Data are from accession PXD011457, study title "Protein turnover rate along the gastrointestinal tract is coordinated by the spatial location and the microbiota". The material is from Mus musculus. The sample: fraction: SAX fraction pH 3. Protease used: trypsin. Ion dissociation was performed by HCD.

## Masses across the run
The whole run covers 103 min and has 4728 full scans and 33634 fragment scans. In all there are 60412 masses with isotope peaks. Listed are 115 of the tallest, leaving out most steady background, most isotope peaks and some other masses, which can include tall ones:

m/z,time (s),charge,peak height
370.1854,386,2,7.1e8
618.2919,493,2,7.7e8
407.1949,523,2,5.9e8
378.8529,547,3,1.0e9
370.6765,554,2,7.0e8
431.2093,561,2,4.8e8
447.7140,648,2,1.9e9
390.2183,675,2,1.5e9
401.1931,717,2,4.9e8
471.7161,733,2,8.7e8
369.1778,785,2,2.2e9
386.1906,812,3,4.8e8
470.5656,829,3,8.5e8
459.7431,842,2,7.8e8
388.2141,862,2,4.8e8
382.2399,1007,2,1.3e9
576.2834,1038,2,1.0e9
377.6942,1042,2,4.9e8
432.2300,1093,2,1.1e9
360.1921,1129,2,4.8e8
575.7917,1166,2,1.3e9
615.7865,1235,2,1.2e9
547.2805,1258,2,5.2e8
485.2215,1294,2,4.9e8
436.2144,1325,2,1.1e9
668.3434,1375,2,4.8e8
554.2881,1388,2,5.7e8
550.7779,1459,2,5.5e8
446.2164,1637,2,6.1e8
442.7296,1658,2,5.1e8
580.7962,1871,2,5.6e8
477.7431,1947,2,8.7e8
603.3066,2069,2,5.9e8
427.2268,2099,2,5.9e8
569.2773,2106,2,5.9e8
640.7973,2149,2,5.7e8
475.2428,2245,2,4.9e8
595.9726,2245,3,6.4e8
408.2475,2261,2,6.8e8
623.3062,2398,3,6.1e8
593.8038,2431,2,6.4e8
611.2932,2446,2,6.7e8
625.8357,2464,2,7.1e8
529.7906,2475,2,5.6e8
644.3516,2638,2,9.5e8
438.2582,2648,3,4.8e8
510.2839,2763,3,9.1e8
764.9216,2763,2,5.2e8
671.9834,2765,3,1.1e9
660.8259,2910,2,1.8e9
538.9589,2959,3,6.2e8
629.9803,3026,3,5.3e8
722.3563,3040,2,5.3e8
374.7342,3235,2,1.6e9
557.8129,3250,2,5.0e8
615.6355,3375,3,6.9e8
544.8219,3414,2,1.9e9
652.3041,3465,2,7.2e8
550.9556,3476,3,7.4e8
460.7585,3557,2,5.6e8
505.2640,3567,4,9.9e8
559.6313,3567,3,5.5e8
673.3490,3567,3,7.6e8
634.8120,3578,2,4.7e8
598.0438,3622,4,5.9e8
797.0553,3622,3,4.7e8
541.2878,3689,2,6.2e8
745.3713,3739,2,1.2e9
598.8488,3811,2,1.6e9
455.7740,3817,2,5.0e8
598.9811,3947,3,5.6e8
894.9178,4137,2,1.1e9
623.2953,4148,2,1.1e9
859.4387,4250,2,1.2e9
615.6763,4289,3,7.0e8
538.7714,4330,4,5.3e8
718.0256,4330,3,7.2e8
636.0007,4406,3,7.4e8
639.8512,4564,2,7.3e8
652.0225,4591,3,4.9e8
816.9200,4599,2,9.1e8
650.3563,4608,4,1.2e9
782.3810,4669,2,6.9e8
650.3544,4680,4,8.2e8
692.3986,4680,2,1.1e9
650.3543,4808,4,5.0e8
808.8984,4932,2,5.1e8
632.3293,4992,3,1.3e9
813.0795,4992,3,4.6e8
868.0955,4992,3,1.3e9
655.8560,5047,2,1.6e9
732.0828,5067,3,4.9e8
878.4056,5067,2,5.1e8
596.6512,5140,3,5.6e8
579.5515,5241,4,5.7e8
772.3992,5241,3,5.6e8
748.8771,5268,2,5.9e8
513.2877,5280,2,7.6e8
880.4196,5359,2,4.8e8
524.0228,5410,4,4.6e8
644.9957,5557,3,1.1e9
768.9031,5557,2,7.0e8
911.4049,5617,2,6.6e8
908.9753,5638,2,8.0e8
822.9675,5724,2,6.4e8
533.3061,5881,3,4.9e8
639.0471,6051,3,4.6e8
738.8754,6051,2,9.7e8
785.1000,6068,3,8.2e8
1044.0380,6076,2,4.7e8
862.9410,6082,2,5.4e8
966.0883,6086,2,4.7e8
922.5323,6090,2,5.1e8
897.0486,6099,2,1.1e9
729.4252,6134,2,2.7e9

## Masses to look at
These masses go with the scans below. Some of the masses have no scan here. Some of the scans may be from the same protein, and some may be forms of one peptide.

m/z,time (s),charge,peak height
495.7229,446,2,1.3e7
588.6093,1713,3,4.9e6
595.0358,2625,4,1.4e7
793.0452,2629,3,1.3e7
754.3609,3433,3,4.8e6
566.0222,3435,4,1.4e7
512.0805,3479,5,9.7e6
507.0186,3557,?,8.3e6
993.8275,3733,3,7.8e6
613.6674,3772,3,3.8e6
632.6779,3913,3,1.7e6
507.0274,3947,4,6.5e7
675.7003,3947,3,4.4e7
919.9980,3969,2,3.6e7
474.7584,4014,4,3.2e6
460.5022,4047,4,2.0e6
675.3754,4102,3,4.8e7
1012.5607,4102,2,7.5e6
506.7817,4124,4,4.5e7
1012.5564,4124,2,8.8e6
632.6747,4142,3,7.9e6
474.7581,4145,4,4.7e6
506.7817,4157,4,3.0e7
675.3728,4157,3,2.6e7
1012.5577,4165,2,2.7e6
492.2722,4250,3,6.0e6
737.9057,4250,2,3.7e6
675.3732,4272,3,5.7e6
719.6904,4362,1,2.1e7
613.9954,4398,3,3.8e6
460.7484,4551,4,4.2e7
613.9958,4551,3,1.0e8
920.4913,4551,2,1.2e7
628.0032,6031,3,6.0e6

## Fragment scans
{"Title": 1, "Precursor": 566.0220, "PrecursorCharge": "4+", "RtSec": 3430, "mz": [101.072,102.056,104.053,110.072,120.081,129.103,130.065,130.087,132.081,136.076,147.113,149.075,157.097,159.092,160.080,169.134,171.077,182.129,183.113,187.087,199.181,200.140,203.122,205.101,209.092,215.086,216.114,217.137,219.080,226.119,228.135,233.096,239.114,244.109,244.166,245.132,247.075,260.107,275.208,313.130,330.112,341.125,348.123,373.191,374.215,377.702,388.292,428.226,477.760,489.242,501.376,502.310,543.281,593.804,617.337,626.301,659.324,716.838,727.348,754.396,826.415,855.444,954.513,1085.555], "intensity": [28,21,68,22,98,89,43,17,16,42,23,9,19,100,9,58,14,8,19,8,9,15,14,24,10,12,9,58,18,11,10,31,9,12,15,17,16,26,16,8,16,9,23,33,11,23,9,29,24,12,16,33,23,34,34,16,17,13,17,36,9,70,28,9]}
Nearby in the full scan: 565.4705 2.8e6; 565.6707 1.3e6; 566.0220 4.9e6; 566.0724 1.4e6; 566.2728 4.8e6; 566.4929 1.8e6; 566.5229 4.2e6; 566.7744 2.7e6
Fragment matches: y1 +K (147.113), y4 +QAR (502.310), y5 +D (617.337), y6 +H (754.396), y6++ (377.702), y7 +T (855.444), y7++ (428.226), y8 +V (954.513), y8++ (477.760), y9 +M (1085.555), y9++ (543.281), y10++ +T (593.804), y11++ +M (659.324), y12++ +D (716.838), b2 +IM (245.132), b3 +Q (373.191), y1-H2O (129.103), y1-NH3 (130.087), b6-NH3 (626.301), a2 (217.137), int. QV-CO (200.140), int. MT-CO (205.101), int. MT-H2O (215.086), int. GW-CO (216.114), int. DM-CO (219.080), int. QV (228.135), int. MT (233.096), int. TH (239.114), int. GW (244.109), int. DM (247.075), int. MQ (260.107), int. DMT-H2O (330.112), int. DMT (348.123), Imm-Q (101.072), Imm-M (104.053), Imm-H (110.072), Imm-W (159.092)
Likeliest peptide: IMQVNGWDMTMVTHDQARK, 0.99

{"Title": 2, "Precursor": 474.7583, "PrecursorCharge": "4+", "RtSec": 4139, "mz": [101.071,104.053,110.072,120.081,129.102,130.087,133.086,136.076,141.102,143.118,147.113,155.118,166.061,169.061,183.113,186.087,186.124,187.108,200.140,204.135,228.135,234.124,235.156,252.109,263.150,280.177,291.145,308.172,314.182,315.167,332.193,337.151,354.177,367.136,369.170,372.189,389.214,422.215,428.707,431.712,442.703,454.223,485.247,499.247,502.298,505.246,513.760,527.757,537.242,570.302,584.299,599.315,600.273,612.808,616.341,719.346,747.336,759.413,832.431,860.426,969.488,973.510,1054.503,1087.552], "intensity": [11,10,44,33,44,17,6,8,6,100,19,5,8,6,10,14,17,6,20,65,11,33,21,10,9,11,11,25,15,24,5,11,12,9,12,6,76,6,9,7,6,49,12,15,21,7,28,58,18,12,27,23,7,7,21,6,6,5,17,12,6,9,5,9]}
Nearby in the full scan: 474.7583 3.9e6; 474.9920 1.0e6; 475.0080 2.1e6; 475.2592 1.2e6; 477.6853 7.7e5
Fragment matches: y1 +K (147.113), y2 +G (204.135), y3 +Q (332.193), y4 +G (389.214), y5 +L (502.298), y6 +N (616.341), b2 +(cam)-IH (308.172), b3 +N (422.215), b4 +D (537.242), b7++ +VDR (454.223), b8 +F (1054.503), b8++ (527.757), b9++ +L (584.299), y1-H2O (129.102), y1-NH3 (130.087), y2-H2O (186.124), y2-NH3 (187.108), y3-H2O (314.182), y3-NH3 (315.167), y4-NH3 (372.189), y6-NH3 (599.315), a1 (143.118), a2 (280.177), int. GQ (186.087), int. IN-CO (200.140), int. IN (228.135), int. HN (252.109), int. HND (367.136), Imm-Q (101.071), Imm-H (110.072), Imm-F (120.081)
Likeliest peptide: (cam)-IHNDVDRFLINLGQGK, 0.70; or IH(cam)NDVDRFLINLGQGK, 0.05
Same sequence; the site is what is uncertain.

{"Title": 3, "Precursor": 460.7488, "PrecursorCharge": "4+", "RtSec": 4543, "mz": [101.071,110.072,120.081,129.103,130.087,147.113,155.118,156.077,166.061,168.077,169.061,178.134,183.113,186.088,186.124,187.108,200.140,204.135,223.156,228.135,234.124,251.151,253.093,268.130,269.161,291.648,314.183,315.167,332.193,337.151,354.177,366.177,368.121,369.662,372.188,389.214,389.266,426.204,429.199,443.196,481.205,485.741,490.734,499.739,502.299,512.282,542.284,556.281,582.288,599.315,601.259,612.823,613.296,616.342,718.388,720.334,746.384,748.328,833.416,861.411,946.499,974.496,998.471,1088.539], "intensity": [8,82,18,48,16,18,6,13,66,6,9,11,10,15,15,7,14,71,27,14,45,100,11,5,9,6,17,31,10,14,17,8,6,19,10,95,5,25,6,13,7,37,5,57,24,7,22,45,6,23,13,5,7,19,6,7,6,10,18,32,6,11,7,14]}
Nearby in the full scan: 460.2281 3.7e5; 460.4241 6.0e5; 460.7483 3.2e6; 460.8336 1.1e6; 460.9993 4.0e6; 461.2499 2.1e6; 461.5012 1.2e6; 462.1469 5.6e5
Fragment matches: y1 +K (147.113), y2 +G (204.135), y3 +Q (332.193), y4 +G (389.214), y5 +L (502.299), y6 +N (616.342), b2 +IH (251.151), b3 +N(deam) (366.177), b4 +D (481.205), b7++ +VDR (426.204), b8 +F (998.471), b8++ (499.739), b9++ +L (556.281), b10++ +I (612.823), y1-H2O (129.103), y1-NH3 (130.087), y2-H2O (186.124), y2-NH3 (187.108), y3-H2O (314.183), y3-NH3 (315.167), y4-NH3 (372.188), y6-NH3 (599.315), b8-H2O++ (490.734), b13-NH3++ (746.384), a2 (223.156), int. GQ (186.088), int. IN-CO (200.140), int. IN (228.135), int. HN(deam) (253.093), int. HN(deam)D (368.121), Imm-Q (101.071), Imm-H (110.072), Imm-F (120.081)
Likeliest peptide: IHN(deam)DVDRFLINLGQGK, 0.98

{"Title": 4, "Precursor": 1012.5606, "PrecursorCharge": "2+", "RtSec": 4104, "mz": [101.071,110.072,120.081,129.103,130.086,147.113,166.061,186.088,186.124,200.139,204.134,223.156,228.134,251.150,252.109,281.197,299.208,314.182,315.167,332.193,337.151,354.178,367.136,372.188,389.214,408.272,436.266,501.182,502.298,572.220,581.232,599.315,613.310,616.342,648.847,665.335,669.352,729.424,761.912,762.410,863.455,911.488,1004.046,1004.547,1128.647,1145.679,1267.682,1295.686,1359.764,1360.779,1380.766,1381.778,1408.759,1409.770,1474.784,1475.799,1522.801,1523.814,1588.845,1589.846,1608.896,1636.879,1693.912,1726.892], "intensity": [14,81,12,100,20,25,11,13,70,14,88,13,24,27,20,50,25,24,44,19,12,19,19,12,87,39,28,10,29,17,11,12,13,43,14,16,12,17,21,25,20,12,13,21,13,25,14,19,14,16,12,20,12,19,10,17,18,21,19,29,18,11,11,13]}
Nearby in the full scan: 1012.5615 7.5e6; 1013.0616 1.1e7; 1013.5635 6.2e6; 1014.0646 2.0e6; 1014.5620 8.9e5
Compared with scan 3, this peptide measures about 184.14 Da heavier. Recurring here: scan 3's y1, y2, y3, y4, y5 and y6. Shifted by that mass: scan 3's b4 to 665.335 (b6 here).
Fragment matches: y1 +K (147.113), y2 +G (204.134), y3 +Q (332.193), y4 +G (389.214), y5 +L (502.298), y6 +N (616.342), y7 +I (729.424), y10 +RFL (1145.679), y12 +VD (1359.764), y14 +ND (1588.845), y15++ +H (863.455), b2 +GK (186.124), b3 +I (299.208), b4 +H (436.266), b6 +ND (665.335), b11 (1295.686), b12 +I (1408.759), b13 +N (1522.801), b13++ (761.912), y1-H2O (129.103), y1-NH3 (130.086), y3-H2O (314.182), y3-NH3 (315.167), y4-NH3 (372.188), y6-NH3 (599.315), y10-NH3 (1128.647), y16-NH3++ (911.488), b3-H2O (281.197), a4 (408.272), a12 (1380.766), p-NH3++ (1004.046), int. GQ (186.088), int. IN-CO (200.139), int. IH-CO (223.156), int. IN (228.134), int. IH (251.150), int. HN (252.109), int. HND (367.136), Imm-Q (101.071), Imm-H (110.072), Imm-F (120.081), b13++ M+1 (762.410), p-NH3++ M+1 (1004.547), y12 M+1 (1360.779), b12 M+1 (1409.770), b13 M+1 (1523.814), y14 M+1 (1589.846)
Likeliest peptide: GKIHNDVDRFLINLGQGK, 0.99

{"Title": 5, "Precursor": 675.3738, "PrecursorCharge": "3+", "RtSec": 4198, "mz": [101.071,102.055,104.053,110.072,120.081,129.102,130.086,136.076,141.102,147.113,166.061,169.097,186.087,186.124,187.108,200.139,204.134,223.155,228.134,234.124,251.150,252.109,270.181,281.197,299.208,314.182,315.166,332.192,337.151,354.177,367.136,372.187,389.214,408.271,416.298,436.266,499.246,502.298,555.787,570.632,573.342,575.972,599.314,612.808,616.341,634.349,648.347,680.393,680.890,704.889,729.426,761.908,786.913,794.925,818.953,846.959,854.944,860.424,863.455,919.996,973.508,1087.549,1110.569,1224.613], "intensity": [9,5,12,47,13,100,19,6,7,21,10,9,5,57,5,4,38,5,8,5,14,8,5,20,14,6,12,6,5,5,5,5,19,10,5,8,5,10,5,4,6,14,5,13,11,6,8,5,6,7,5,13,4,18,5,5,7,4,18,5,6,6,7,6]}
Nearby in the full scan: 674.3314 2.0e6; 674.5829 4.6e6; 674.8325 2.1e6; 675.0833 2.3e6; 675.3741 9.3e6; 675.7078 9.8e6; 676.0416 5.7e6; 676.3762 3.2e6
The same neutral mass as scan 4, in a different charge state, but 2 min later. Shared peaks include scan 4's y1, y2, y3, y4, y5, y6, y7 and y15++.
Fragment matches: y1 +K (147.113), y2 +G (204.134), y3 +Q (332.192), y4 +G (389.214), y5 +L (502.298), y6 +N (616.341), y7 +I (729.426), y10++ +RFL (573.342), y12++ +VD (680.393), y14++ +ND (794.925), y15++ +H (863.455), y15+++ (575.972), y16++ +I (919.996), b2 +GK (186.124), b3 +I (299.208), b4 +H (436.266), b11++ (648.347), b12++ +I (704.889), b13++ +N (761.908), b15++ +LG (846.959), y1-H2O (129.102), y1-NH3 (130.086), y2-NH3 (187.108), y3-H2O (314.182), y3-NH3 (315.166), y4-NH3 (372.187), y6-NH3 (599.314), y15-NH3++ (854.944), b2-NH3 (169.097), b3-H2O (281.197), b3-H2O++ (141.102), a4 (408.271), int. GQ (186.087), int. IN-CO (200.139), int. IH-CO (223.155), int. IN (228.134), int. IH (251.150), int. HN (252.109), int. HND (367.136), Imm-Q (101.071), Imm-H (110.072), Imm-F (120.081), y12++ M+1 (680.890)
Likeliest peptide: GKIHNDVDRFLINLGQGK, 0.99

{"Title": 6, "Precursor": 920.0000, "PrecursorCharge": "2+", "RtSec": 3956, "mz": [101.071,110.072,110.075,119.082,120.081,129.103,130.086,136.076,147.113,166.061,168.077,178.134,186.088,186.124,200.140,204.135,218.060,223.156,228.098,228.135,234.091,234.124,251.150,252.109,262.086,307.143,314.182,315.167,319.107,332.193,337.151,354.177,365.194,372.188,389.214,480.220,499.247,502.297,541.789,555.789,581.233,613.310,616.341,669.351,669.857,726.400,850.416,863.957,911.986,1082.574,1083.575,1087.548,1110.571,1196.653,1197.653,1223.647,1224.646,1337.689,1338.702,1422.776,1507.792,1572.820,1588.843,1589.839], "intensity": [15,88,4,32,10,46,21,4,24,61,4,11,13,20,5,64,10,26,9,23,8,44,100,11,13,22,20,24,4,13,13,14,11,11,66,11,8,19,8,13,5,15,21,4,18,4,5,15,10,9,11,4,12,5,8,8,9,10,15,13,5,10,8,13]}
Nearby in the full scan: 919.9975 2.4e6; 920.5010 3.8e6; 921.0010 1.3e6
Compared with scan 3, the neutral mass is about 0.98 Da lighter. The peaks in common include scan 3's b2, y1, y2, y3, y4, y5 and y6. Moved by the same mass, divided by the ion's charge: scan 3's b3 to 365.194, b4 to 480.220, b8++ to 499.247, b9++ to 555.789.
Fragment matches: y1 +K (147.113), y2 +G (204.135), y3 +Q (332.193), y4 +G (389.214), y5 +L (502.297), y6 +N (616.341), y14 (1588.843), b2 +IH (251.150), b3 +N (365.194), b4 +D (480.220), b7 +VDR (850.416), b8++ +F (499.247), b9 +L (1110.571), b9++ (555.789), b10 +I (1223.647), b11 +N (1337.689), b11++ (669.351), b13 +LG (1507.792), y1-H2O (129.103), y1-NH3 (130.086), y2-H2O (186.124), y3-H2O (314.182), y3-NH3 (315.167), y4-NH3 (372.188), a2 (223.156), a9 (1082.574), int. GQ (186.088), int. IN-CO (200.140), int. IN (228.135), int. HN (252.109), Imm-Q (101.071), Imm-H (110.072), Imm-F (120.081), a9 M+1 (1083.575), b10 M+1 (1224.646), b11 M+1 (1338.702), y14 M+1 (1589.839)
Likeliest peptide: IHNDVDRFLINLGQGK, 0.99

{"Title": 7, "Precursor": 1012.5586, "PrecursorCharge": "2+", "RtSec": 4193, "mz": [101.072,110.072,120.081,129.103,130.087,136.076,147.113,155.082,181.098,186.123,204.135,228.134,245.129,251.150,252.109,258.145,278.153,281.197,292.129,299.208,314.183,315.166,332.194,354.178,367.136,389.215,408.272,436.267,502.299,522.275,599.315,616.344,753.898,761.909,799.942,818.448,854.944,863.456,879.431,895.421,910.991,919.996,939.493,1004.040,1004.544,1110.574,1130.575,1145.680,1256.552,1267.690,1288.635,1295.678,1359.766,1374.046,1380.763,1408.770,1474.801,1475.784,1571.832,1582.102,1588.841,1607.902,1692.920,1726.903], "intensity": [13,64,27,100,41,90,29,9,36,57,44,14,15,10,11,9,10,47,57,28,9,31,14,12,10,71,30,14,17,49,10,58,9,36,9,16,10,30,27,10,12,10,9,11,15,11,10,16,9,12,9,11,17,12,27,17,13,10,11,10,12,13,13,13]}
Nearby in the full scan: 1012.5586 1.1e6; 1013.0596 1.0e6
The same neutral mass as scan 5, at another charge and at about the same time. Shared peaks include scan 5's y1, y2, y3, y4, y5, y6, y15++ and y16++.
Fragment matches: y1 +K (147.113), y2 +G (204.135), y3 +Q (332.194), y4 +G (389.215), y5 +L (502.299), y6 +N (616.344), y10 (1145.680), y12 +VD (1359.766), y13 +D (1474.801), y14 +N (1588.841), y15++ +H (863.456), y16++ +I (919.996), b2 +GK (186.123), b3 +I (299.208), b4 +H (436.267), b8 (879.431), b11 +RFL (1295.678), b12 +I (1408.770), b13++ +N (761.909), b14++ +L (818.448), b15 +G (1692.920), b16++ +Q (910.991), y1-H2O (129.103), y1-NH3 (130.087), y3-H2O (314.183), y3-NH3 (315.166), y6-NH3 (599.315), y15-NH3++ (854.944), b3-H2O (281.197), a4 (408.272), a11 (1267.690), p-NH3++ (1004.040), int. IN (228.134), int. IH (251.150), int. HN (252.109), int. HND (367.136), Imm-Q (101.072), Imm-H (110.072), Imm-F (120.081), p-NH3++ M+1 (1004.544)
Likeliest peptide: GKIHNDVDRFLINLGQGK, 0.99

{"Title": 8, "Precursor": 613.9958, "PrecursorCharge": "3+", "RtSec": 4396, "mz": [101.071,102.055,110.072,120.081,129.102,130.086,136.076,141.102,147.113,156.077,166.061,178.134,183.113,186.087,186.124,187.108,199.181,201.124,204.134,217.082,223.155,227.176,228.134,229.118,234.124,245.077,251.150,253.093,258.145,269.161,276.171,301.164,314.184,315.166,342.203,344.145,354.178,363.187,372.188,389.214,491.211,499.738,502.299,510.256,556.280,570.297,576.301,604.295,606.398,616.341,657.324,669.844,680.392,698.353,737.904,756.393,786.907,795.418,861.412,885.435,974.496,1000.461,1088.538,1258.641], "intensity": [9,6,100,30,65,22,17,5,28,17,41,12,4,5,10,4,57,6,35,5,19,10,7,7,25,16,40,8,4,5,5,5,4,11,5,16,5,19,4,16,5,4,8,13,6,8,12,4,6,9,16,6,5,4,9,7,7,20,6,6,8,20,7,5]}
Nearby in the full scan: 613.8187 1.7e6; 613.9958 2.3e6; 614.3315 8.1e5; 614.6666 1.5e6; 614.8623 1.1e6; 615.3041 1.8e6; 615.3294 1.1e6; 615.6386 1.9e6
The same neutral mass as scan 3, in a different charge state, but 2 min earlier. Shared peaks include scan 3's b2, b8++, b9++, y1, y2, y4, y5 and y6.
Fragment matches: y1 +K (147.113), y2 +G (204.134), y4 +GQ (389.214), y5 +L (502.299), y6 +N (616.341), y12++ (680.392), y13++ +D (737.904), y14++ +N(deam) (795.418), y15+++ +H (576.301), b2 +IH (251.150), b8++ (499.738), b9++ +L (556.280), b11++ +IN (669.844), y1-H2O (129.102), y1-NH3 (130.086), y2-H2O (186.124), y2-NH3 (187.108), y3-H2O (314.184), y3-NH3 (315.166), y4-NH3 (372.188), y14-NH3++ (786.907), a2 (223.155), int. GQ (186.087), int. LI-CO (199.181), int. LI (227.176), int. IN (228.134), int. HN(deam) (253.093), Imm-Q (101.071), Imm-H (110.072), Imm-F (120.081)
Likeliest peptide: IHN(deam)DVDRFLINLGQGK, 0.99

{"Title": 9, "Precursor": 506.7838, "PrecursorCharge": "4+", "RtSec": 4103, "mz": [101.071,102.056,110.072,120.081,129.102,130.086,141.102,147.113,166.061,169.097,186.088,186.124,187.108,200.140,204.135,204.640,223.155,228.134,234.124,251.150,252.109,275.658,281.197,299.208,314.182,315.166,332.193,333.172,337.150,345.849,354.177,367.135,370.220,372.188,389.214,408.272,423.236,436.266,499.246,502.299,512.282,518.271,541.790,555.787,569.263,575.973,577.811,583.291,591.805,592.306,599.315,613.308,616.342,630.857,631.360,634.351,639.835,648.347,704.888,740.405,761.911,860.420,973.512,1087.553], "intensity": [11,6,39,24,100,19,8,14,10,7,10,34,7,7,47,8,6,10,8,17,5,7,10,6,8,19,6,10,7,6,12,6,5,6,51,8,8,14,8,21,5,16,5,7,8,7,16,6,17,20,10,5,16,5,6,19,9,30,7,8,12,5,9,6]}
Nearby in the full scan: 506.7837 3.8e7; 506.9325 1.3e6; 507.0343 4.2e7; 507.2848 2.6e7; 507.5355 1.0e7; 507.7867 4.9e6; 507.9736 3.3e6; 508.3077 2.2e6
The same neutral mass as scan 4, in a different charge state and at about the same time. Shared peaks include scan 4's b4, b13++, y1, y2, y3, y4, y5 and y6.
Fragment matches: y1 +K (147.113), y2 +G (204.135), y3 +Q (332.193), y4 +G (389.214), y5 +L (502.299), y6 +N (616.342), y11++ (630.857), y15+++ (575.973), b2 +GK (186.124), b3 +I (299.208), b4 +H (436.266), b5++ +N (275.658), b6++ +D (333.172), b9++ +VDR (518.271), b9+++ (345.849), b10++ +F (591.805), b11++ +L (648.347), b12++ +I (704.888), b13++ +N (761.911), y1-H2O (129.102), y1-NH3 (130.086), y2-NH3 (187.108), y3-H2O (314.182), y3-NH3 (315.166), y4-NH3 (372.188), y6-NH3 (599.315), b2-NH3 (169.097), b3-H2O (281.197), b3-H2O++ (141.102), b10-NH3++ (583.291), b11-NH3++ (639.835), a4 (408.272), int. GQ (186.088), int. IN-CO (200.140), int. IH-CO (223.155), int. IN (228.134), int. IH (251.150), int. HN (252.109), int. HND (367.135), Imm-Q (101.071), Imm-H (110.072), Imm-F (120.081), b10++ M+1 (592.306), y11++ M+1 (631.360)
Likeliest peptide: GKIHNDVDRFLINLGQGK, 0.99

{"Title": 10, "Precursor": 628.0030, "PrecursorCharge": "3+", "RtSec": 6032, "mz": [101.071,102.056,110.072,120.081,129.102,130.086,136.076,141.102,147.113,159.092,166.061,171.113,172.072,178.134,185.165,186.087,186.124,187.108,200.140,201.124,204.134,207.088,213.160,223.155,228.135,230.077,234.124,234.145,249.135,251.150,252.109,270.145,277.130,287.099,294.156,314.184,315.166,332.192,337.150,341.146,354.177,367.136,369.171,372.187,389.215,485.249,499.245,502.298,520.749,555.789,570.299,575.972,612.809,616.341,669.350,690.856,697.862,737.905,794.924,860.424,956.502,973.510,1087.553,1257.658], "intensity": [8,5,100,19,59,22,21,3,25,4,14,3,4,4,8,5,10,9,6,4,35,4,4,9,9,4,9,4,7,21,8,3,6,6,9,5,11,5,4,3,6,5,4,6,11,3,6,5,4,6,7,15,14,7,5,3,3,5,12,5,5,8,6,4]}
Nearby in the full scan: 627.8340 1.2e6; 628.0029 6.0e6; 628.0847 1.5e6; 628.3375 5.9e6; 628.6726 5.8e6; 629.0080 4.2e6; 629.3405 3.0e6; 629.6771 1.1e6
Compared with scan 6, the neutral mass is about 43.00 Da heavier. Recurring here: that scan's y1, y2, y3, y4, y5 and y6. Moved by the same mass, divided by the ion's charge: scan 6's b2 to 294.156, b8++ to 520.749, b11++ to 690.856.
Fragment matches: y1 +K (147.113), y2 +G (204.134), y3 +Q (332.192), y4 +G (389.215), y5 +L (502.298), y6 +N (616.341), y13++ (737.905), y14++ +N (794.924), y15+++ +H (575.972), b2 +(carb)-IH (294.156), b8++ (520.749), b11++ +LIN (690.856), y1-NH3 (130.086), y2-H2O (186.124), y2-NH3 (187.108), y3-H2O (314.184), y3-NH3 (315.166), y4-NH3 (372.187), a1 (129.102), int. LG (171.113), int. GQ (186.087), int. IN-CO (200.140), int. IN (228.135), int. ND (230.077), int. HN (252.109), int. HND (367.136), Imm-Q (101.071), Imm-H (110.072), Imm-F (120.081)
Likeliest peptide: (carb)-IHNDVDRFLINLGQGK, 0.85

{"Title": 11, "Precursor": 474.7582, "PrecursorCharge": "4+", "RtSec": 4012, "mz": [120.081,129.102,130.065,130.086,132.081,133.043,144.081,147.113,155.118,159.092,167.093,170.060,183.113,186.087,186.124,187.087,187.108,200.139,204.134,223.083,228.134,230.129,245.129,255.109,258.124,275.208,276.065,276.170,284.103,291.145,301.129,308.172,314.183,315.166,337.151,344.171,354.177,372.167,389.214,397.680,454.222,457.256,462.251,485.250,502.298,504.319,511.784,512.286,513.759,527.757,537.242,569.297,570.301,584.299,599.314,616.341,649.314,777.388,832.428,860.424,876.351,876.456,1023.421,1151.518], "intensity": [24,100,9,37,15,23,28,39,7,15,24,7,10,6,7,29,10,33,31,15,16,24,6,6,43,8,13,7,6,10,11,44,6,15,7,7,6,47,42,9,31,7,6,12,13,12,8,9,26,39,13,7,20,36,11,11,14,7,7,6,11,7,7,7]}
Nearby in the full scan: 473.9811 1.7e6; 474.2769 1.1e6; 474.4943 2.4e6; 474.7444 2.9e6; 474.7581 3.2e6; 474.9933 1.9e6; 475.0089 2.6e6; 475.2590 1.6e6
Compared with scan 6, the neutral mass is about 57.02 Da heavier. Shared peaks include that scan's y1, y2, y4, y5 and y6. Moved by the same mass, divided by the ion's charge: that scan's b2 to 308.172, b4 to 537.242, b8++ to 527.757, b9++ to 584.299.
Fragment matches: y1 +K (147.113), y2 +G (204.134), y4 +GQ (389.214), y5 +L (502.298), y6 +N (616.341), b2 +(cam)-IH (308.172), b4 +ND (537.242), b7++ +VDR (454.222), b8++ +F (527.757), b9++ +L (584.299), y1-H2O (129.102), y1-NH3 (130.086), y2-H2O (186.124), y2-NH3 (187.108), y3-H2O (314.183), y3-NH3 (315.166), y6-NH3 (599.314), Imm-F (120.081)
Likeliest peptide: (cam)-IHNDVDRFLINLGQGK, 0.55; or IH(cam)NDVDRFLINLGQGK, 0.20
Same sequence; the site is what is uncertain.

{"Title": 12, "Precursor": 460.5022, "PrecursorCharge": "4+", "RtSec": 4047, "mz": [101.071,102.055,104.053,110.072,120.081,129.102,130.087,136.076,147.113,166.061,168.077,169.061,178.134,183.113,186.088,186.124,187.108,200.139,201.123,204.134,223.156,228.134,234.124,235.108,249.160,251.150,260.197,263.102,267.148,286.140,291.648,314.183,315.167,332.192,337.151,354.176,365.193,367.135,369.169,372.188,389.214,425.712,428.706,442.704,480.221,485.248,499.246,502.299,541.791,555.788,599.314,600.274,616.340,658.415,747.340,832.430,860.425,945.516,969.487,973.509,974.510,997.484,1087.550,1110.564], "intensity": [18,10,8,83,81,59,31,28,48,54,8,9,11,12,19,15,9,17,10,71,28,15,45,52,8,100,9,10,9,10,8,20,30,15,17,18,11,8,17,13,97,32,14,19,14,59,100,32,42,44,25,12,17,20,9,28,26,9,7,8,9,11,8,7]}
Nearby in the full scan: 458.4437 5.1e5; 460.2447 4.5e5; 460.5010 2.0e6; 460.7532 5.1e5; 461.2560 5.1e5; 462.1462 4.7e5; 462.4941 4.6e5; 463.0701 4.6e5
The same neutral mass as scan 6, at another charge, but 2 min later. The peaks in common include scan 6's b9, b9++, y1, y2, y3, y4, y5 and y6.
Fragment matches: y1 +K (147.113), y2 +G (204.134), y3 +Q (332.192), y4 +G (389.214), y5 +L (502.299), y6 +N (616.340), b2 +IH (251.150), b3 +N (365.193), b4 +D (480.221), b7++ +VDR (425.712), b8 +F (997.484), b8++ (499.246), b9 +L (1110.564), b9++ (555.788), y1-H2O (129.102), y1-NH3 (130.087), y2-H2O (186.124), y2-NH3 (187.108), y3-H2O (314.183), y3-NH3 (315.167), y4-NH3 (372.188), y6-NH3 (599.314), a2 (223.156), a8 (969.487), int. GQ (186.088), int. IN-CO (200.139), int. IN (228.134), int. HND (367.135), Imm-Q (101.071), Imm-H (110.072), Imm-F (120.081)
Likeliest peptide: IHNDVDRFLINLGQGK, 0.99

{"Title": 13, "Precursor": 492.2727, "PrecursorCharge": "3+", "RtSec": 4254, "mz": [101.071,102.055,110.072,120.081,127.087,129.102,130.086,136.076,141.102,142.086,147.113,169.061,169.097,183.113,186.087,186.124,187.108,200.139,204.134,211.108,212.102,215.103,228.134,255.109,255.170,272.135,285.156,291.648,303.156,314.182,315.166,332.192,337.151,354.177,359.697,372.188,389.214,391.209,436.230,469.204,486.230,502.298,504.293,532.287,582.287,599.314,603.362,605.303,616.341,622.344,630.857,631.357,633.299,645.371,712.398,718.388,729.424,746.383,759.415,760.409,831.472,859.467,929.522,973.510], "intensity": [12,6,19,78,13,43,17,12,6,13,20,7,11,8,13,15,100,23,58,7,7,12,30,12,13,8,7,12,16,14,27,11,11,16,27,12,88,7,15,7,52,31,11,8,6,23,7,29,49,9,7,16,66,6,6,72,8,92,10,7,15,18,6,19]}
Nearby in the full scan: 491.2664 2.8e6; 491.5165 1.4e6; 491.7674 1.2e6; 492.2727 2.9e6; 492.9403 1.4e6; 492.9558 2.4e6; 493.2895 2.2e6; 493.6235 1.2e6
Against scan 12, this peptide measures about 364.18 Da lighter. The peaks in common include scan 12's y1, y2, y3, y4, y5 and y6. Moved by the same mass: that scan's b8 to 633.299 (b5 here), b9 to 746.383 (b6 here).
Fragment matches: y1 +K (147.113), y2 +G (204.134), y3 +Q (332.192), y4 +G (389.214), y5 +L (502.298), y6 +N (616.341), y7 +I (729.424), y11++ (630.857), b2 +DV (215.103), b4 +DR (486.230), b5 +F (633.299), b6 +L (746.383), b7 +I (859.467), b8 +N (973.510), y1-H2O (129.102), y1-NH3 (130.086), y2-H2O (186.124), y3-H2O (314.182), y3-NH3 (315.166), y4-NH3 (372.188), y6-NH3 (599.314), y7-NH3 (712.398), y11-NH3++ (622.344), b4-NH3 (469.204), a2 (187.108), a5 (605.303), a6 (718.388), a7 (831.472), int. GQ (186.087), int. IN-CO (200.139), int. IN (228.134), int. DR (272.135), int. NLG (285.156), int. DRFL (532.287), Imm-Q (101.071), Imm-F (120.081)
Likeliest peptide: DVDRFLINLGQGK, 0.99

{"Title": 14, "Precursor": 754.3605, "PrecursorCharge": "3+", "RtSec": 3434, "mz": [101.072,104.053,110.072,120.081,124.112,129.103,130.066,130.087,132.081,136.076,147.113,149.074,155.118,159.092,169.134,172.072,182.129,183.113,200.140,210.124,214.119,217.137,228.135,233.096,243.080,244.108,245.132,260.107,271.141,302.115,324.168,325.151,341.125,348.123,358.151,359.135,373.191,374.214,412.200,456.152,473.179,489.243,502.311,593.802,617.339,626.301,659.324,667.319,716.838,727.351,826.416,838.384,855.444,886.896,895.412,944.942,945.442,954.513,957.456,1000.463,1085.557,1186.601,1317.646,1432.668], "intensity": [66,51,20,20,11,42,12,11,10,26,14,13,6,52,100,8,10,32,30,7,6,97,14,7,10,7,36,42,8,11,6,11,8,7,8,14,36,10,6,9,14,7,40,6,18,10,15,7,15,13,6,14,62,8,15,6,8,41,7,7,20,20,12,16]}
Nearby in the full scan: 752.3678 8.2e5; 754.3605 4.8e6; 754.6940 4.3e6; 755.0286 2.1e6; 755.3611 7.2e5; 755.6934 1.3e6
Same neutral mass as scan 1, at another charge and at about the same time. Shared peaks include that scan's y4, y5, y7, y8, y9, y10++, y11++ and y12++.
Fragment matches: y1 +K (147.113), y4 +QAR (502.311), y5 +D (617.339), y7 +TH (855.444), y8 +V (954.513), y9 +M (1085.557), y10 +T (1186.601), y10++ (593.802), y11 +M (1317.646), y11++ (659.324), y12 +D (1432.668), y12++ (716.838), y14++ +GW (838.384), y15++ +N (895.412), y16++ +V (944.942), b2 +IM (245.132), b3 +Q (373.191), y1-H2O (129.103), y1-NH3 (130.087), y15-NH3++ (886.896), y17-NH3++ (1000.463), b6-NH3 (626.301), a2 (217.137), int. NG (172.072), int. QV-CO (200.140), int. VN (214.119), int. QV (228.135), int. MT (233.096), int. GW (244.108), int. MQ (260.107), int. VNG (271.141), int. WD (302.115), int. DMT (348.123), int. NGW (358.151), int. GWD (359.135), int. NGWD (473.179), Imm-Q (101.072), Imm-M (104.053), Imm-H (110.072), Imm-W (159.092), y16++ M+1 (945.442)
Likeliest peptide: IMQVNGWDMTMVTHDQARK, 0.99

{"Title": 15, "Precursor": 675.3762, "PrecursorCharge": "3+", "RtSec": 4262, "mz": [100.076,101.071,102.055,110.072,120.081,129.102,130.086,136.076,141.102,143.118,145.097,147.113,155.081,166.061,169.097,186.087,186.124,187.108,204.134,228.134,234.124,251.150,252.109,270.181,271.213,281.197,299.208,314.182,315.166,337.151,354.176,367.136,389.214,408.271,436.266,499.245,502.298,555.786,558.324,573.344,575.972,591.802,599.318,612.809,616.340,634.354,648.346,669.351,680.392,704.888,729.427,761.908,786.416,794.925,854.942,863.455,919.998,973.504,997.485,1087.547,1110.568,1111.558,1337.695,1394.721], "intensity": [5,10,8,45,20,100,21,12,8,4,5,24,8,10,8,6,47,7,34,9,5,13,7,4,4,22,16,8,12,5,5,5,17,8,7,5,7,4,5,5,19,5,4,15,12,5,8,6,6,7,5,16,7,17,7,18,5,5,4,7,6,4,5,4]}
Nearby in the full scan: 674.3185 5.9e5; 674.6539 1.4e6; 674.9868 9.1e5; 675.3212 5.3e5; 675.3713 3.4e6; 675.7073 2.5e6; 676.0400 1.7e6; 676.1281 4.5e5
The same neutral mass as scan 4, in a different charge state, but 3 min later. The peaks in common include that scan's b13++, y1, y2, y4, y5, y6, y7 and y15++.
Fragment matches: y1 +K (147.113), y2 +G (204.134), y4 +GQ (389.214), y5 +L (502.298), y6 +N (616.340), y7 +I (729.427), y10++ +RFL (573.344), y12++ +VD (680.392), y14++ +ND (794.925), y15++ +H (863.455), y15+++ (575.972), y16++ +I (919.998), b2 +GK (186.124), b3 +I (299.208), b4 +H (436.266), b10++ (591.802), b11++ +L (648.346), b12++ +I (704.888), b13++ +N (761.908), y1-H2O (129.102), y1-NH3 (130.086), y2-NH3 (187.108), y3-H2O (314.182), y3-NH3 (315.166), y6-NH3 (599.318), y14-NH3++ (786.416), y15-NH3++ (854.942), b2-NH3 (169.097), b3-H2O (281.197), b3-H2O++ (141.102), a3 (271.213), a4 (408.271), int. GQ (186.087), int. IN (228.134), int. IH (251.150), int. HN (252.109), int. HND (367.136), Imm-Q (101.071), Imm-H (110.072), Imm-F (120.081)
Likeliest peptide: GKIHNDVDRFLINLGQGK, 0.99

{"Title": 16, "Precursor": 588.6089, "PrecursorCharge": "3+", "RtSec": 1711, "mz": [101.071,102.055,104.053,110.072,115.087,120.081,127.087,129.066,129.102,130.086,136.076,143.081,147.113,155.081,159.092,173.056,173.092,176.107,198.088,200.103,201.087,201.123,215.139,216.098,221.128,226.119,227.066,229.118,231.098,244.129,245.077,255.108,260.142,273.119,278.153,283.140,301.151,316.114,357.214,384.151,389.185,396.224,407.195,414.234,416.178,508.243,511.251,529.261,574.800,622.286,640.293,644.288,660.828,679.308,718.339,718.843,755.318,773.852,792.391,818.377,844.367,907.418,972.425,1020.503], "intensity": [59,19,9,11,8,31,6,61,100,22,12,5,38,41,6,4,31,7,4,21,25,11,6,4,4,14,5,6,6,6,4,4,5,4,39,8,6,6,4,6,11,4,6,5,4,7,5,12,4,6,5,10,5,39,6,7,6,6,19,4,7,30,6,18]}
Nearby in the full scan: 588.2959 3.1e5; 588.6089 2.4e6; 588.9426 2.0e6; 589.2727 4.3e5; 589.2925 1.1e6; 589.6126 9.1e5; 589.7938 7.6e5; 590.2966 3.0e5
Fragment matches: y1 +K (147.113), y2 +M (278.153), y3 +E (407.195), y4 +T (508.243), y5 +N (622.286), y6 +G (679.308), y7 +I (792.391), y8 +D (907.418), y9 +L (1020.503), y10++ +K (574.800), y12++ +GD (660.828), y13++ +D (718.339), y15++ +AE (818.377), b2 +GA (129.066), b3 +A (200.103), b10 (972.425), y1-H2O (129.102), y1-NH3 (130.086), y2-H2O (260.142), y3-H2O (389.185), y14-H2O++ (773.852), a2 (101.071), int. AA-CO (115.087), int. AA (143.081), int. DG (173.056), int. AE-CO (173.092), int. NT-H2O (198.088), int. AE (201.087), int. LD-CO (201.123), int. NT (216.098), int. ED-H2O (227.066), int. LD (229.118), int. TE (231.098), int. DK (244.129), int. ED (245.077), int. GNT-H2O (255.108), int. GNT (273.119), int. GDK (301.151), int. AED (316.114), int. DKL (357.214), int. GDKL (414.234), int. DGDK (416.178), Imm-E (102.055), Imm-M (104.053), y13++ M+1 (718.843)
Likeliest peptide: GAAEDGDKLDIGNTEMK, 0.99

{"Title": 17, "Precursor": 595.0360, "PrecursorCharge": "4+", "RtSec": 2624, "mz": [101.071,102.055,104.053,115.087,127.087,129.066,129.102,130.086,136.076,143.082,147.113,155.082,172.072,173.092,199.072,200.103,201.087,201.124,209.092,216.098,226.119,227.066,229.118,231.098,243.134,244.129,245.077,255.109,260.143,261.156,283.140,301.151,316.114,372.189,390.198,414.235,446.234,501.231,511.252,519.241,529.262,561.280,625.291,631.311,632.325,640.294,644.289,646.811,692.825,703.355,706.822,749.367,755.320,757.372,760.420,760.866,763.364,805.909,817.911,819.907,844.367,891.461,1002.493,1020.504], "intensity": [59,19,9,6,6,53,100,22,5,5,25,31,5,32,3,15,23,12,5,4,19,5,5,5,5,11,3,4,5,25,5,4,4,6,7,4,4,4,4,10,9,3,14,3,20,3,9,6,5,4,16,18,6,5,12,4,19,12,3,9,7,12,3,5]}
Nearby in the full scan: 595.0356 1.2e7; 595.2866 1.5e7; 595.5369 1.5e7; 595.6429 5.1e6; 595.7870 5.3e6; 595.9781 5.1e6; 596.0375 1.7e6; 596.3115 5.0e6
Against scan 16, this peptide measures about 613.31 Da heavier. Shared peaks include that scan's b2, b3 and y1. Moved by the same mass: scan 16's y2 to 891.461 (y7 here), y3 to 1020.504 (y8 here).
Fragment matches: y1 +K (147.113), y2 +N (261.156), y3 +E (390.198), y4 +E (519.241), y5 +L (632.325), y6 +K (760.420), y7 +M (891.461), y7++ (446.234), y8 +E (1020.504), y9++ +T (561.280), y11++ +GN (646.811), y12++ +I (703.355), y13++ +D (760.866), b2 +GA (129.066), b3 +A (200.103), y1-H2O (129.102), y1-NH3 (130.086), y2-NH3 (244.129), y3-H2O (372.189), y4-H2O (501.231), y8-H2O (1002.493), a2 (101.071), int. AA-CO (115.087), int. AA (143.082), int. GN (172.072), int. AE-CO (173.092), int. AE (201.087), int. LD-CO (201.124), int. NT (216.098), int. ED-H2O (227.066), int. LD (229.118), int. TE (231.098), int. LE (243.134), int. ED (245.077), int. MK (260.143), int. GDK (301.151), int. AED (316.114), int. GDKL (414.235), Imm-E (102.055), Imm-M (104.053)
Likeliest peptide: GAAEDGDKLDIGNTEMKLEENK, 0.99

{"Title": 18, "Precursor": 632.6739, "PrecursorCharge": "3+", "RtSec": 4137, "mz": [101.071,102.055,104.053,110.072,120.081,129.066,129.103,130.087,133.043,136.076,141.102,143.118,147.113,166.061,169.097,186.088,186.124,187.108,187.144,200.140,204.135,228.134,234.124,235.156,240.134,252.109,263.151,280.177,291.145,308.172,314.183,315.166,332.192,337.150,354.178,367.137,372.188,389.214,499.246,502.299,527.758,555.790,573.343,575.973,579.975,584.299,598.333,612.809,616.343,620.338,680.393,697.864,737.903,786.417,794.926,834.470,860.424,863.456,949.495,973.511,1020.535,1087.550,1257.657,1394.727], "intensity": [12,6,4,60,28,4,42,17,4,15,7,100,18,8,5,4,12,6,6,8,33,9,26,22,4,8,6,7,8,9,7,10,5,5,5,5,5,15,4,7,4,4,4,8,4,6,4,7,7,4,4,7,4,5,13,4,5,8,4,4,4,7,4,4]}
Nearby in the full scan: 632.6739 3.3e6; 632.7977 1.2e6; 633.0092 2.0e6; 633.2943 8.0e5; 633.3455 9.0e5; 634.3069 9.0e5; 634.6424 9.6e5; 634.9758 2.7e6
Relative to scan 6, the neutral mass is about 57.01 Da heavier. Shared peaks include scan 6's y1, y2, y3, y4, y5 and y6. Shifted by that mass, divided by the ion's charge: that scan's b2 to 308.172, b8++ to 527.758, b9++ to 584.299, b11 to 1394.727, b11++ to 697.864.
Fragment matches: y1 +K (147.113), y2 +G (204.135), y3 +Q (332.192), y4 +G (389.214), y5 +L (502.299), y6 +N (616.343), y10++ (573.343), y12++ +VD (680.393), y13++ +D (737.903), y14++ +N (794.926), y15++ +H (863.456), y15+++ (575.973), b2 +(cam)-IH (308.172), b8++ (527.758), b9++ +L (584.299), b11 +IN (1394.727), b11++ (697.864), y1-H2O (129.103), y1-NH3 (130.087), y2-H2O (186.124), y2-NH3 (187.108), y3-H2O (314.183), y3-NH3 (315.166), y4-NH3 (372.188), y14-NH3++ (786.417), a1 (143.118), a2 (280.177), int. GQ (186.088), int. IN-CO (200.140), int. IN (228.134), int. HN (252.109), int. HND (367.137), Imm-Q (101.071), Imm-H (110.072), Imm-F (120.081)
Likeliest peptide: (cam)-IHNDVDRFLINLGQGK, 0.75; or IH(cam)NDVDRFLINLGQGK, 0.10
Same sequence; the site is what is uncertain.

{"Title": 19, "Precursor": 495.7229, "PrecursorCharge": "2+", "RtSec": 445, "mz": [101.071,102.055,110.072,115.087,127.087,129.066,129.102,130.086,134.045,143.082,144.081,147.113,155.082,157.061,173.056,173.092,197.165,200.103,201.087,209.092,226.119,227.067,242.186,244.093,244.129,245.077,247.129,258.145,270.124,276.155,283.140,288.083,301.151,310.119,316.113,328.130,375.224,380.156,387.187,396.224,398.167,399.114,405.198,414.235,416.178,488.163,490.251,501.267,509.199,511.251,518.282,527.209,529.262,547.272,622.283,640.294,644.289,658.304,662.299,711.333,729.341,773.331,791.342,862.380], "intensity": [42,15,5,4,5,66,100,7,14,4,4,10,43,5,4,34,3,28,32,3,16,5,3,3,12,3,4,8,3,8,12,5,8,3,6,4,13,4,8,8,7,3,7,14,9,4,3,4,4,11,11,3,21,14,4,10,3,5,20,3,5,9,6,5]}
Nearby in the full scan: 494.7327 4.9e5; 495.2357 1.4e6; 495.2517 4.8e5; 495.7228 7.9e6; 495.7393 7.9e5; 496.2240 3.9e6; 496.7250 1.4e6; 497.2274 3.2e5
Compared with scan 16, the neutral mass is about 773.37 Da lighter. Shared peaks include scan 16's b2 and b3. Moved by the same mass: that scan's y8 to 134.045 (y1 here), y9 to 247.129 (y2 here).
Fragment matches: y1 +D (134.045), y2 +L (247.129), y3 +K (375.224), y4 +D (490.251), y5 +G (547.272), y6 +D (662.299), y7 +E (791.342), y8 +A (862.380), b2 +GA (129.066), b3 +A (200.103), y5-H2O (529.262), y6-H2O (644.289), y7-H2O (773.331), a2 (101.071), int. DGD (288.083), int. GDK (301.151), int. AED (316.113), int. GDKL (414.235), int. DGDK (416.178), Imm-E (102.055)
Likeliest peptide: GAAEDGDKLD, 0.99

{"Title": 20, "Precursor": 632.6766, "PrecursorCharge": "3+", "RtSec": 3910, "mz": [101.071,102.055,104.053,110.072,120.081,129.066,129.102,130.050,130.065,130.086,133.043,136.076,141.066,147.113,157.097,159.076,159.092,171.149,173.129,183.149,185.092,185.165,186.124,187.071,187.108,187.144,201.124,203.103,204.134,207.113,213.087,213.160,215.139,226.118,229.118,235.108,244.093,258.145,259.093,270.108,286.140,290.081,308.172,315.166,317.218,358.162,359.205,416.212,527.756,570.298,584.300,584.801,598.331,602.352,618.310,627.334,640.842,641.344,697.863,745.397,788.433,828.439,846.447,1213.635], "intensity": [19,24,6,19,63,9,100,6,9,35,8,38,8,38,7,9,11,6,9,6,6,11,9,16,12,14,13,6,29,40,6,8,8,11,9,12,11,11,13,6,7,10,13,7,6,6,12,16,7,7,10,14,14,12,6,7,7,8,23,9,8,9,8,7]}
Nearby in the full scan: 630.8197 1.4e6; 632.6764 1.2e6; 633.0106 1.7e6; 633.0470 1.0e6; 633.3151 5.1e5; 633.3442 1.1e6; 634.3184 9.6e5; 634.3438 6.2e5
Fragment matches: y1 +K (147.113), y2 +G (204.134), b2 +(cam)-IH (308.172), b8++ (527.756), b9++ +L (584.300), b10++ +I (640.842), b11++ +N (697.863), y1-H2O (129.102), y1-NH3 (130.086), y2-H2O (186.124), y2-NH3 (187.108), y3-NH3 (315.166), b12-H2O++ (745.397), Imm-Q (101.071), Imm-H (110.072), Imm-F (120.081), b9++ M+1 (584.801), b10++ M+1 (641.344)
Likeliest peptide: (cam)-IHNDVDRFLINLGQGK, 0.30; or IH(cam)NDVDRFLINLGQGK, 0.05
Same sequence; the site is what is uncertain.

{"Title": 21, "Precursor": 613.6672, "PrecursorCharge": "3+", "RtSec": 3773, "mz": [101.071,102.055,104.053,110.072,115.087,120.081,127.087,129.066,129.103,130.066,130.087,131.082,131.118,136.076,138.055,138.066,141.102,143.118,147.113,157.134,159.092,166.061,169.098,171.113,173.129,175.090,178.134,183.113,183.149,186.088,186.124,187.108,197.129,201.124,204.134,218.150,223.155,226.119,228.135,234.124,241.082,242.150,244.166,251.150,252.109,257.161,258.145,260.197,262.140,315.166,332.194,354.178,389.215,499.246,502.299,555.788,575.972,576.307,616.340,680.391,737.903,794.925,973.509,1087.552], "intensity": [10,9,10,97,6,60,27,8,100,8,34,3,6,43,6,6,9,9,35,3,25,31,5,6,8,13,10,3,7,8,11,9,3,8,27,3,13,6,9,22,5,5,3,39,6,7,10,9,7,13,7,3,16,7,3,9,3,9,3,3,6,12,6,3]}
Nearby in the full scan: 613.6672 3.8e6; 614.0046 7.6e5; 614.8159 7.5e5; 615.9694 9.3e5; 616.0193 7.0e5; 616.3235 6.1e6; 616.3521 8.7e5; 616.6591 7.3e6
The same neutral mass as scan 12, at another charge, but 5 min earlier. The peaks in common include scan 12's b8++, b9++, y1, y2, y3, y4, y5 and y6.
Fragment matches: y1 +K (147.113), y2 +G (204.134), y3 +Q (332.194), y4 +G (389.215), y5 +L (502.299), y6 +N (616.340), y12++ (680.391), y13++ +D (737.903), y14++ +N (794.925), y15+++ +H (575.972), b2 +IH (251.150), b8++ (499.246), b9++ +L (555.788), y1-H2O (129.103), y1-NH3 (130.087), y2-H2O (186.124), y2-NH3 (187.108), y3-NH3 (315.166), a2 (223.155), int. LG-CO (143.118), int. LG (171.113), int. GQ (186.088), int. IN (228.135), int. HN (252.109), Imm-Q (101.071), Imm-H (110.072), Imm-F (120.081)
Likeliest peptide: IHNDVDRFLINLGQGK, 0.99

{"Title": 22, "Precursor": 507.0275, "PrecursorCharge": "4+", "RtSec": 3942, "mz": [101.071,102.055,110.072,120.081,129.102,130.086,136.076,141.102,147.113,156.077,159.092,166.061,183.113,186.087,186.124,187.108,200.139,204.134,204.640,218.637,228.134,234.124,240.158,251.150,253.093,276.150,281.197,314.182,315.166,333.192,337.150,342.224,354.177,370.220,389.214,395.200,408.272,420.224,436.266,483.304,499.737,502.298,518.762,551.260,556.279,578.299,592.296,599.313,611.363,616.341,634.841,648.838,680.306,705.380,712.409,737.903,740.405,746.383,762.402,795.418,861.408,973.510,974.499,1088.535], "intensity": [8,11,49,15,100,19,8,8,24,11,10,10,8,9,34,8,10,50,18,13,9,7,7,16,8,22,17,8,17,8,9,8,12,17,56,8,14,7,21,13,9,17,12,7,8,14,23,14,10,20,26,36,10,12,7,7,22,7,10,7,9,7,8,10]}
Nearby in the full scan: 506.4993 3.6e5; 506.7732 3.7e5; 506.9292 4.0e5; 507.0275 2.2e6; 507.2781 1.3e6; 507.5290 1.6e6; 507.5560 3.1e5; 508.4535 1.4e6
Relative to scan 15, this peptide measures about 0.97 Da heavier. Shared peaks include that scan's b2, b4, y1, y2, y4, y5 and y6. Moved by the same mass, divided by the ion's charge: that scan's b10++ to 592.296, b11++ to 648.838, b12++ to 705.380, b13++ to 762.402, y14++ to 795.418.
Fragment matches: y1 +K (147.113), y2 +G (204.134), y4 +GQ (389.214), y5 +L (502.298), y6 +N (616.341), y13++ (737.903), y14++ +N(deam) (795.418), b2 +GK (186.124), b4 +IH (436.266), b4++ (218.637), b5++ +N(deam) (276.150), b9++ (518.762), b10++ +F (592.296), b10+++ (395.200), b11++ +L (648.838), b12++ +I (705.380), b13++ +N (762.402), y1-H2O (129.102), y1-NH3 (130.086), y2-NH3 (187.108), y3-H2O (314.182), y3-NH3 (315.166), y6-NH3 (599.313), b3-H2O (281.197), b3-H2O++ (141.102), a4 (408.272), int. GQ (186.087), int. IN-CO (200.139), int. IN (228.134), int. IH (251.150), int. HN(deam) (253.093), Imm-Q (101.071), Imm-H (110.072), Imm-F (120.081)
Likeliest peptide: GKIHN(deam)DVDRFLINLGQGK, 0.98

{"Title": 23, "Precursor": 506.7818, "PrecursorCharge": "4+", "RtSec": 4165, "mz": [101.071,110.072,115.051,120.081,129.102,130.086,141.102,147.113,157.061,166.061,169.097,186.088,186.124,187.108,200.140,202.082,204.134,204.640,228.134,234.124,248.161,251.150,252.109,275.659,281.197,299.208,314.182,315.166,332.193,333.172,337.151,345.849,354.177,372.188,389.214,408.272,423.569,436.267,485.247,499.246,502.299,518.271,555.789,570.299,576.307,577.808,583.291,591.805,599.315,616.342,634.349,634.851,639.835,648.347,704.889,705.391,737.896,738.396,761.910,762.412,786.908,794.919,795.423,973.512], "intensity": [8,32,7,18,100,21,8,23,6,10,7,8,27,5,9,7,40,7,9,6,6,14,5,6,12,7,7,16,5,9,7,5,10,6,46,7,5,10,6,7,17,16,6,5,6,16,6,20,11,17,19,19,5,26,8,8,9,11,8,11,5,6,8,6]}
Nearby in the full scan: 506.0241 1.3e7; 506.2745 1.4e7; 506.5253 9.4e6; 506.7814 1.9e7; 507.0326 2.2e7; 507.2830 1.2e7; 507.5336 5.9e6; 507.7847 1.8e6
The same neutral mass as scan 5, in a different charge state. Shared peaks include scan 5's b13++, y1, y2, y3, y4, y5, y6 and y14++.
Fragment matches: y1 +K (147.113), y2 +G (204.134), y3 +Q (332.193), y4 +G (389.214), y5 +L (502.299), y6 +N (616.342), y14++ (794.919), b2 +GK (186.124), b3 +I (299.208), b4 +H (436.267), b5++ +N (275.659), b6++ +D (333.172), b9++ +VDR (518.271), b9+++ (345.849), b10++ +F (591.805), b11++ +L (648.347), b12++ +I (704.889), b13++ +N (761.910), y1-H2O (129.102), y1-NH3 (130.086), y2-NH3 (187.108), y3-H2O (314.182), y3-NH3 (315.166), y4-NH3 (372.188), y6-NH3 (599.315), b2-NH3 (169.097), b3-H2O (281.197), b3-H2O++ (141.102), b10-NH3++ (583.291), b11-NH3++ (639.835), a4 (408.272), int. GQ (186.088), int. IN-CO (200.140), int. IN (228.134), int. IH (251.150), int. HN (252.109), Imm-Q (101.071), Imm-H (110.072), Imm-F (120.081), b12++ M+1 (705.391), b13++ M+1 (762.412), y14++ M+1 (795.423)
Likeliest peptide: GKIHNDVDRFLINLGQGK, 0.99

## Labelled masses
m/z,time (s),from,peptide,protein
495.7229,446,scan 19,GAAEDGDKLD,Bcap31
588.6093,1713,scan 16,GAAEDGDKLDIGNTEMK,Bcap31
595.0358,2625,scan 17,GAAEDGDKLDIGNTEMKLEENK,Bcap31
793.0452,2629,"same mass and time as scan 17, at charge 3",GAAEDGDKLDIGNTEMKLEENK,Bcap31
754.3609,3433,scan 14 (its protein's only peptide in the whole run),IMQVNGWDMTMVTHDQARK,Tax1bp3 (rests on one peptide)
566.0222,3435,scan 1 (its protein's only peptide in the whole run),IMQVNGWDMTMVTHDQARK,Tax1bp3 (rests on one peptide)
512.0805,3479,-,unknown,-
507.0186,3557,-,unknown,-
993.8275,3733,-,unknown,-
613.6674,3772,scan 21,IHNDVDRFLINLGQGK,Lgals2
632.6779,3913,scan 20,(cam)-IHNDVDRFLINLGQGK (only a guess),"Lgals2, if the peptide is right"
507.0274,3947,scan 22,GKIHN(deam)DVDRFLINLGQGK,Lgals2
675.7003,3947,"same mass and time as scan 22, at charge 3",GKIHN(deam)DVDRFLINLGQGK,Lgals2
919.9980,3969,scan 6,IHNDVDRFLINLGQGK,Lgals2
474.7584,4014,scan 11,(cam)-IHNDVDRFLINLGQGK (uncertain),"Lgals2, if the peptide is right"
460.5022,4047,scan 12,IHNDVDRFLINLGQGK,Lgals2
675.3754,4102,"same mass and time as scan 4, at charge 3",GKIHNDVDRFLINLGQGK,Lgals2
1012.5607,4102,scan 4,GKIHNDVDRFLINLGQGK,Lgals2
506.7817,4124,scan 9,GKIHNDVDRFLINLGQGK,Lgals2
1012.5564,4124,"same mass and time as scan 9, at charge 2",GKIHNDVDRFLINLGQGK,Lgals2
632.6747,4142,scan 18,(cam)-IHNDVDRFLINLGQGK (site uncertain),Lgals2
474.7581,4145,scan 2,(cam)-IHNDVDRFLINLGQGK (uncertain),"Lgals2, if the peptide is right"
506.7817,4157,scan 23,GKIHNDVDRFLINLGQGK,Lgals2
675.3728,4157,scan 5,GKIHNDVDRFLINLGQGK,Lgals2
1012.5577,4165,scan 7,GKIHNDVDRFLINLGQGK,Lgals2
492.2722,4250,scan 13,DVDRFLINLGQGK,Lgals2
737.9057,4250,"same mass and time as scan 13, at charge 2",DVDRFLINLGQGK,Lgals2
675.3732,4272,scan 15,GKIHNDVDRFLINLGQGK,Lgals2
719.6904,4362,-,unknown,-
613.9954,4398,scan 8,IHN(deam)DVDRFLINLGQGK,Lgals2
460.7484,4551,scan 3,IHN(deam)DVDRFLINLGQGK,Lgals2
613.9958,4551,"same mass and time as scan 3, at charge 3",IHN(deam)DVDRFLINLGQGK,Lgals2
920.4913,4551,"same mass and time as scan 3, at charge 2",IHN(deam)DVDRFLINLGQGK,Lgals2
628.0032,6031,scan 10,(carb)-IHNDVDRFLINLGQGK,Lgals2

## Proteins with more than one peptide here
- Scans 3, 4, 5, 6, 7, 8, 9, 10, 12, 13, 15, 18, 21, 22 and 23: 3 peptides of Galectin-2 (Lgals2, Q9CQW5). These scans cover residues 22-39 of its 130 residues. Scans 2, 11 and 20 may belong here too.
- Scans 16, 17 and 19: 3 peptides of B-cell receptor-associated protein 31 (Bcap31, Q61335). These scans cover residues 160-181 of its 245 residues.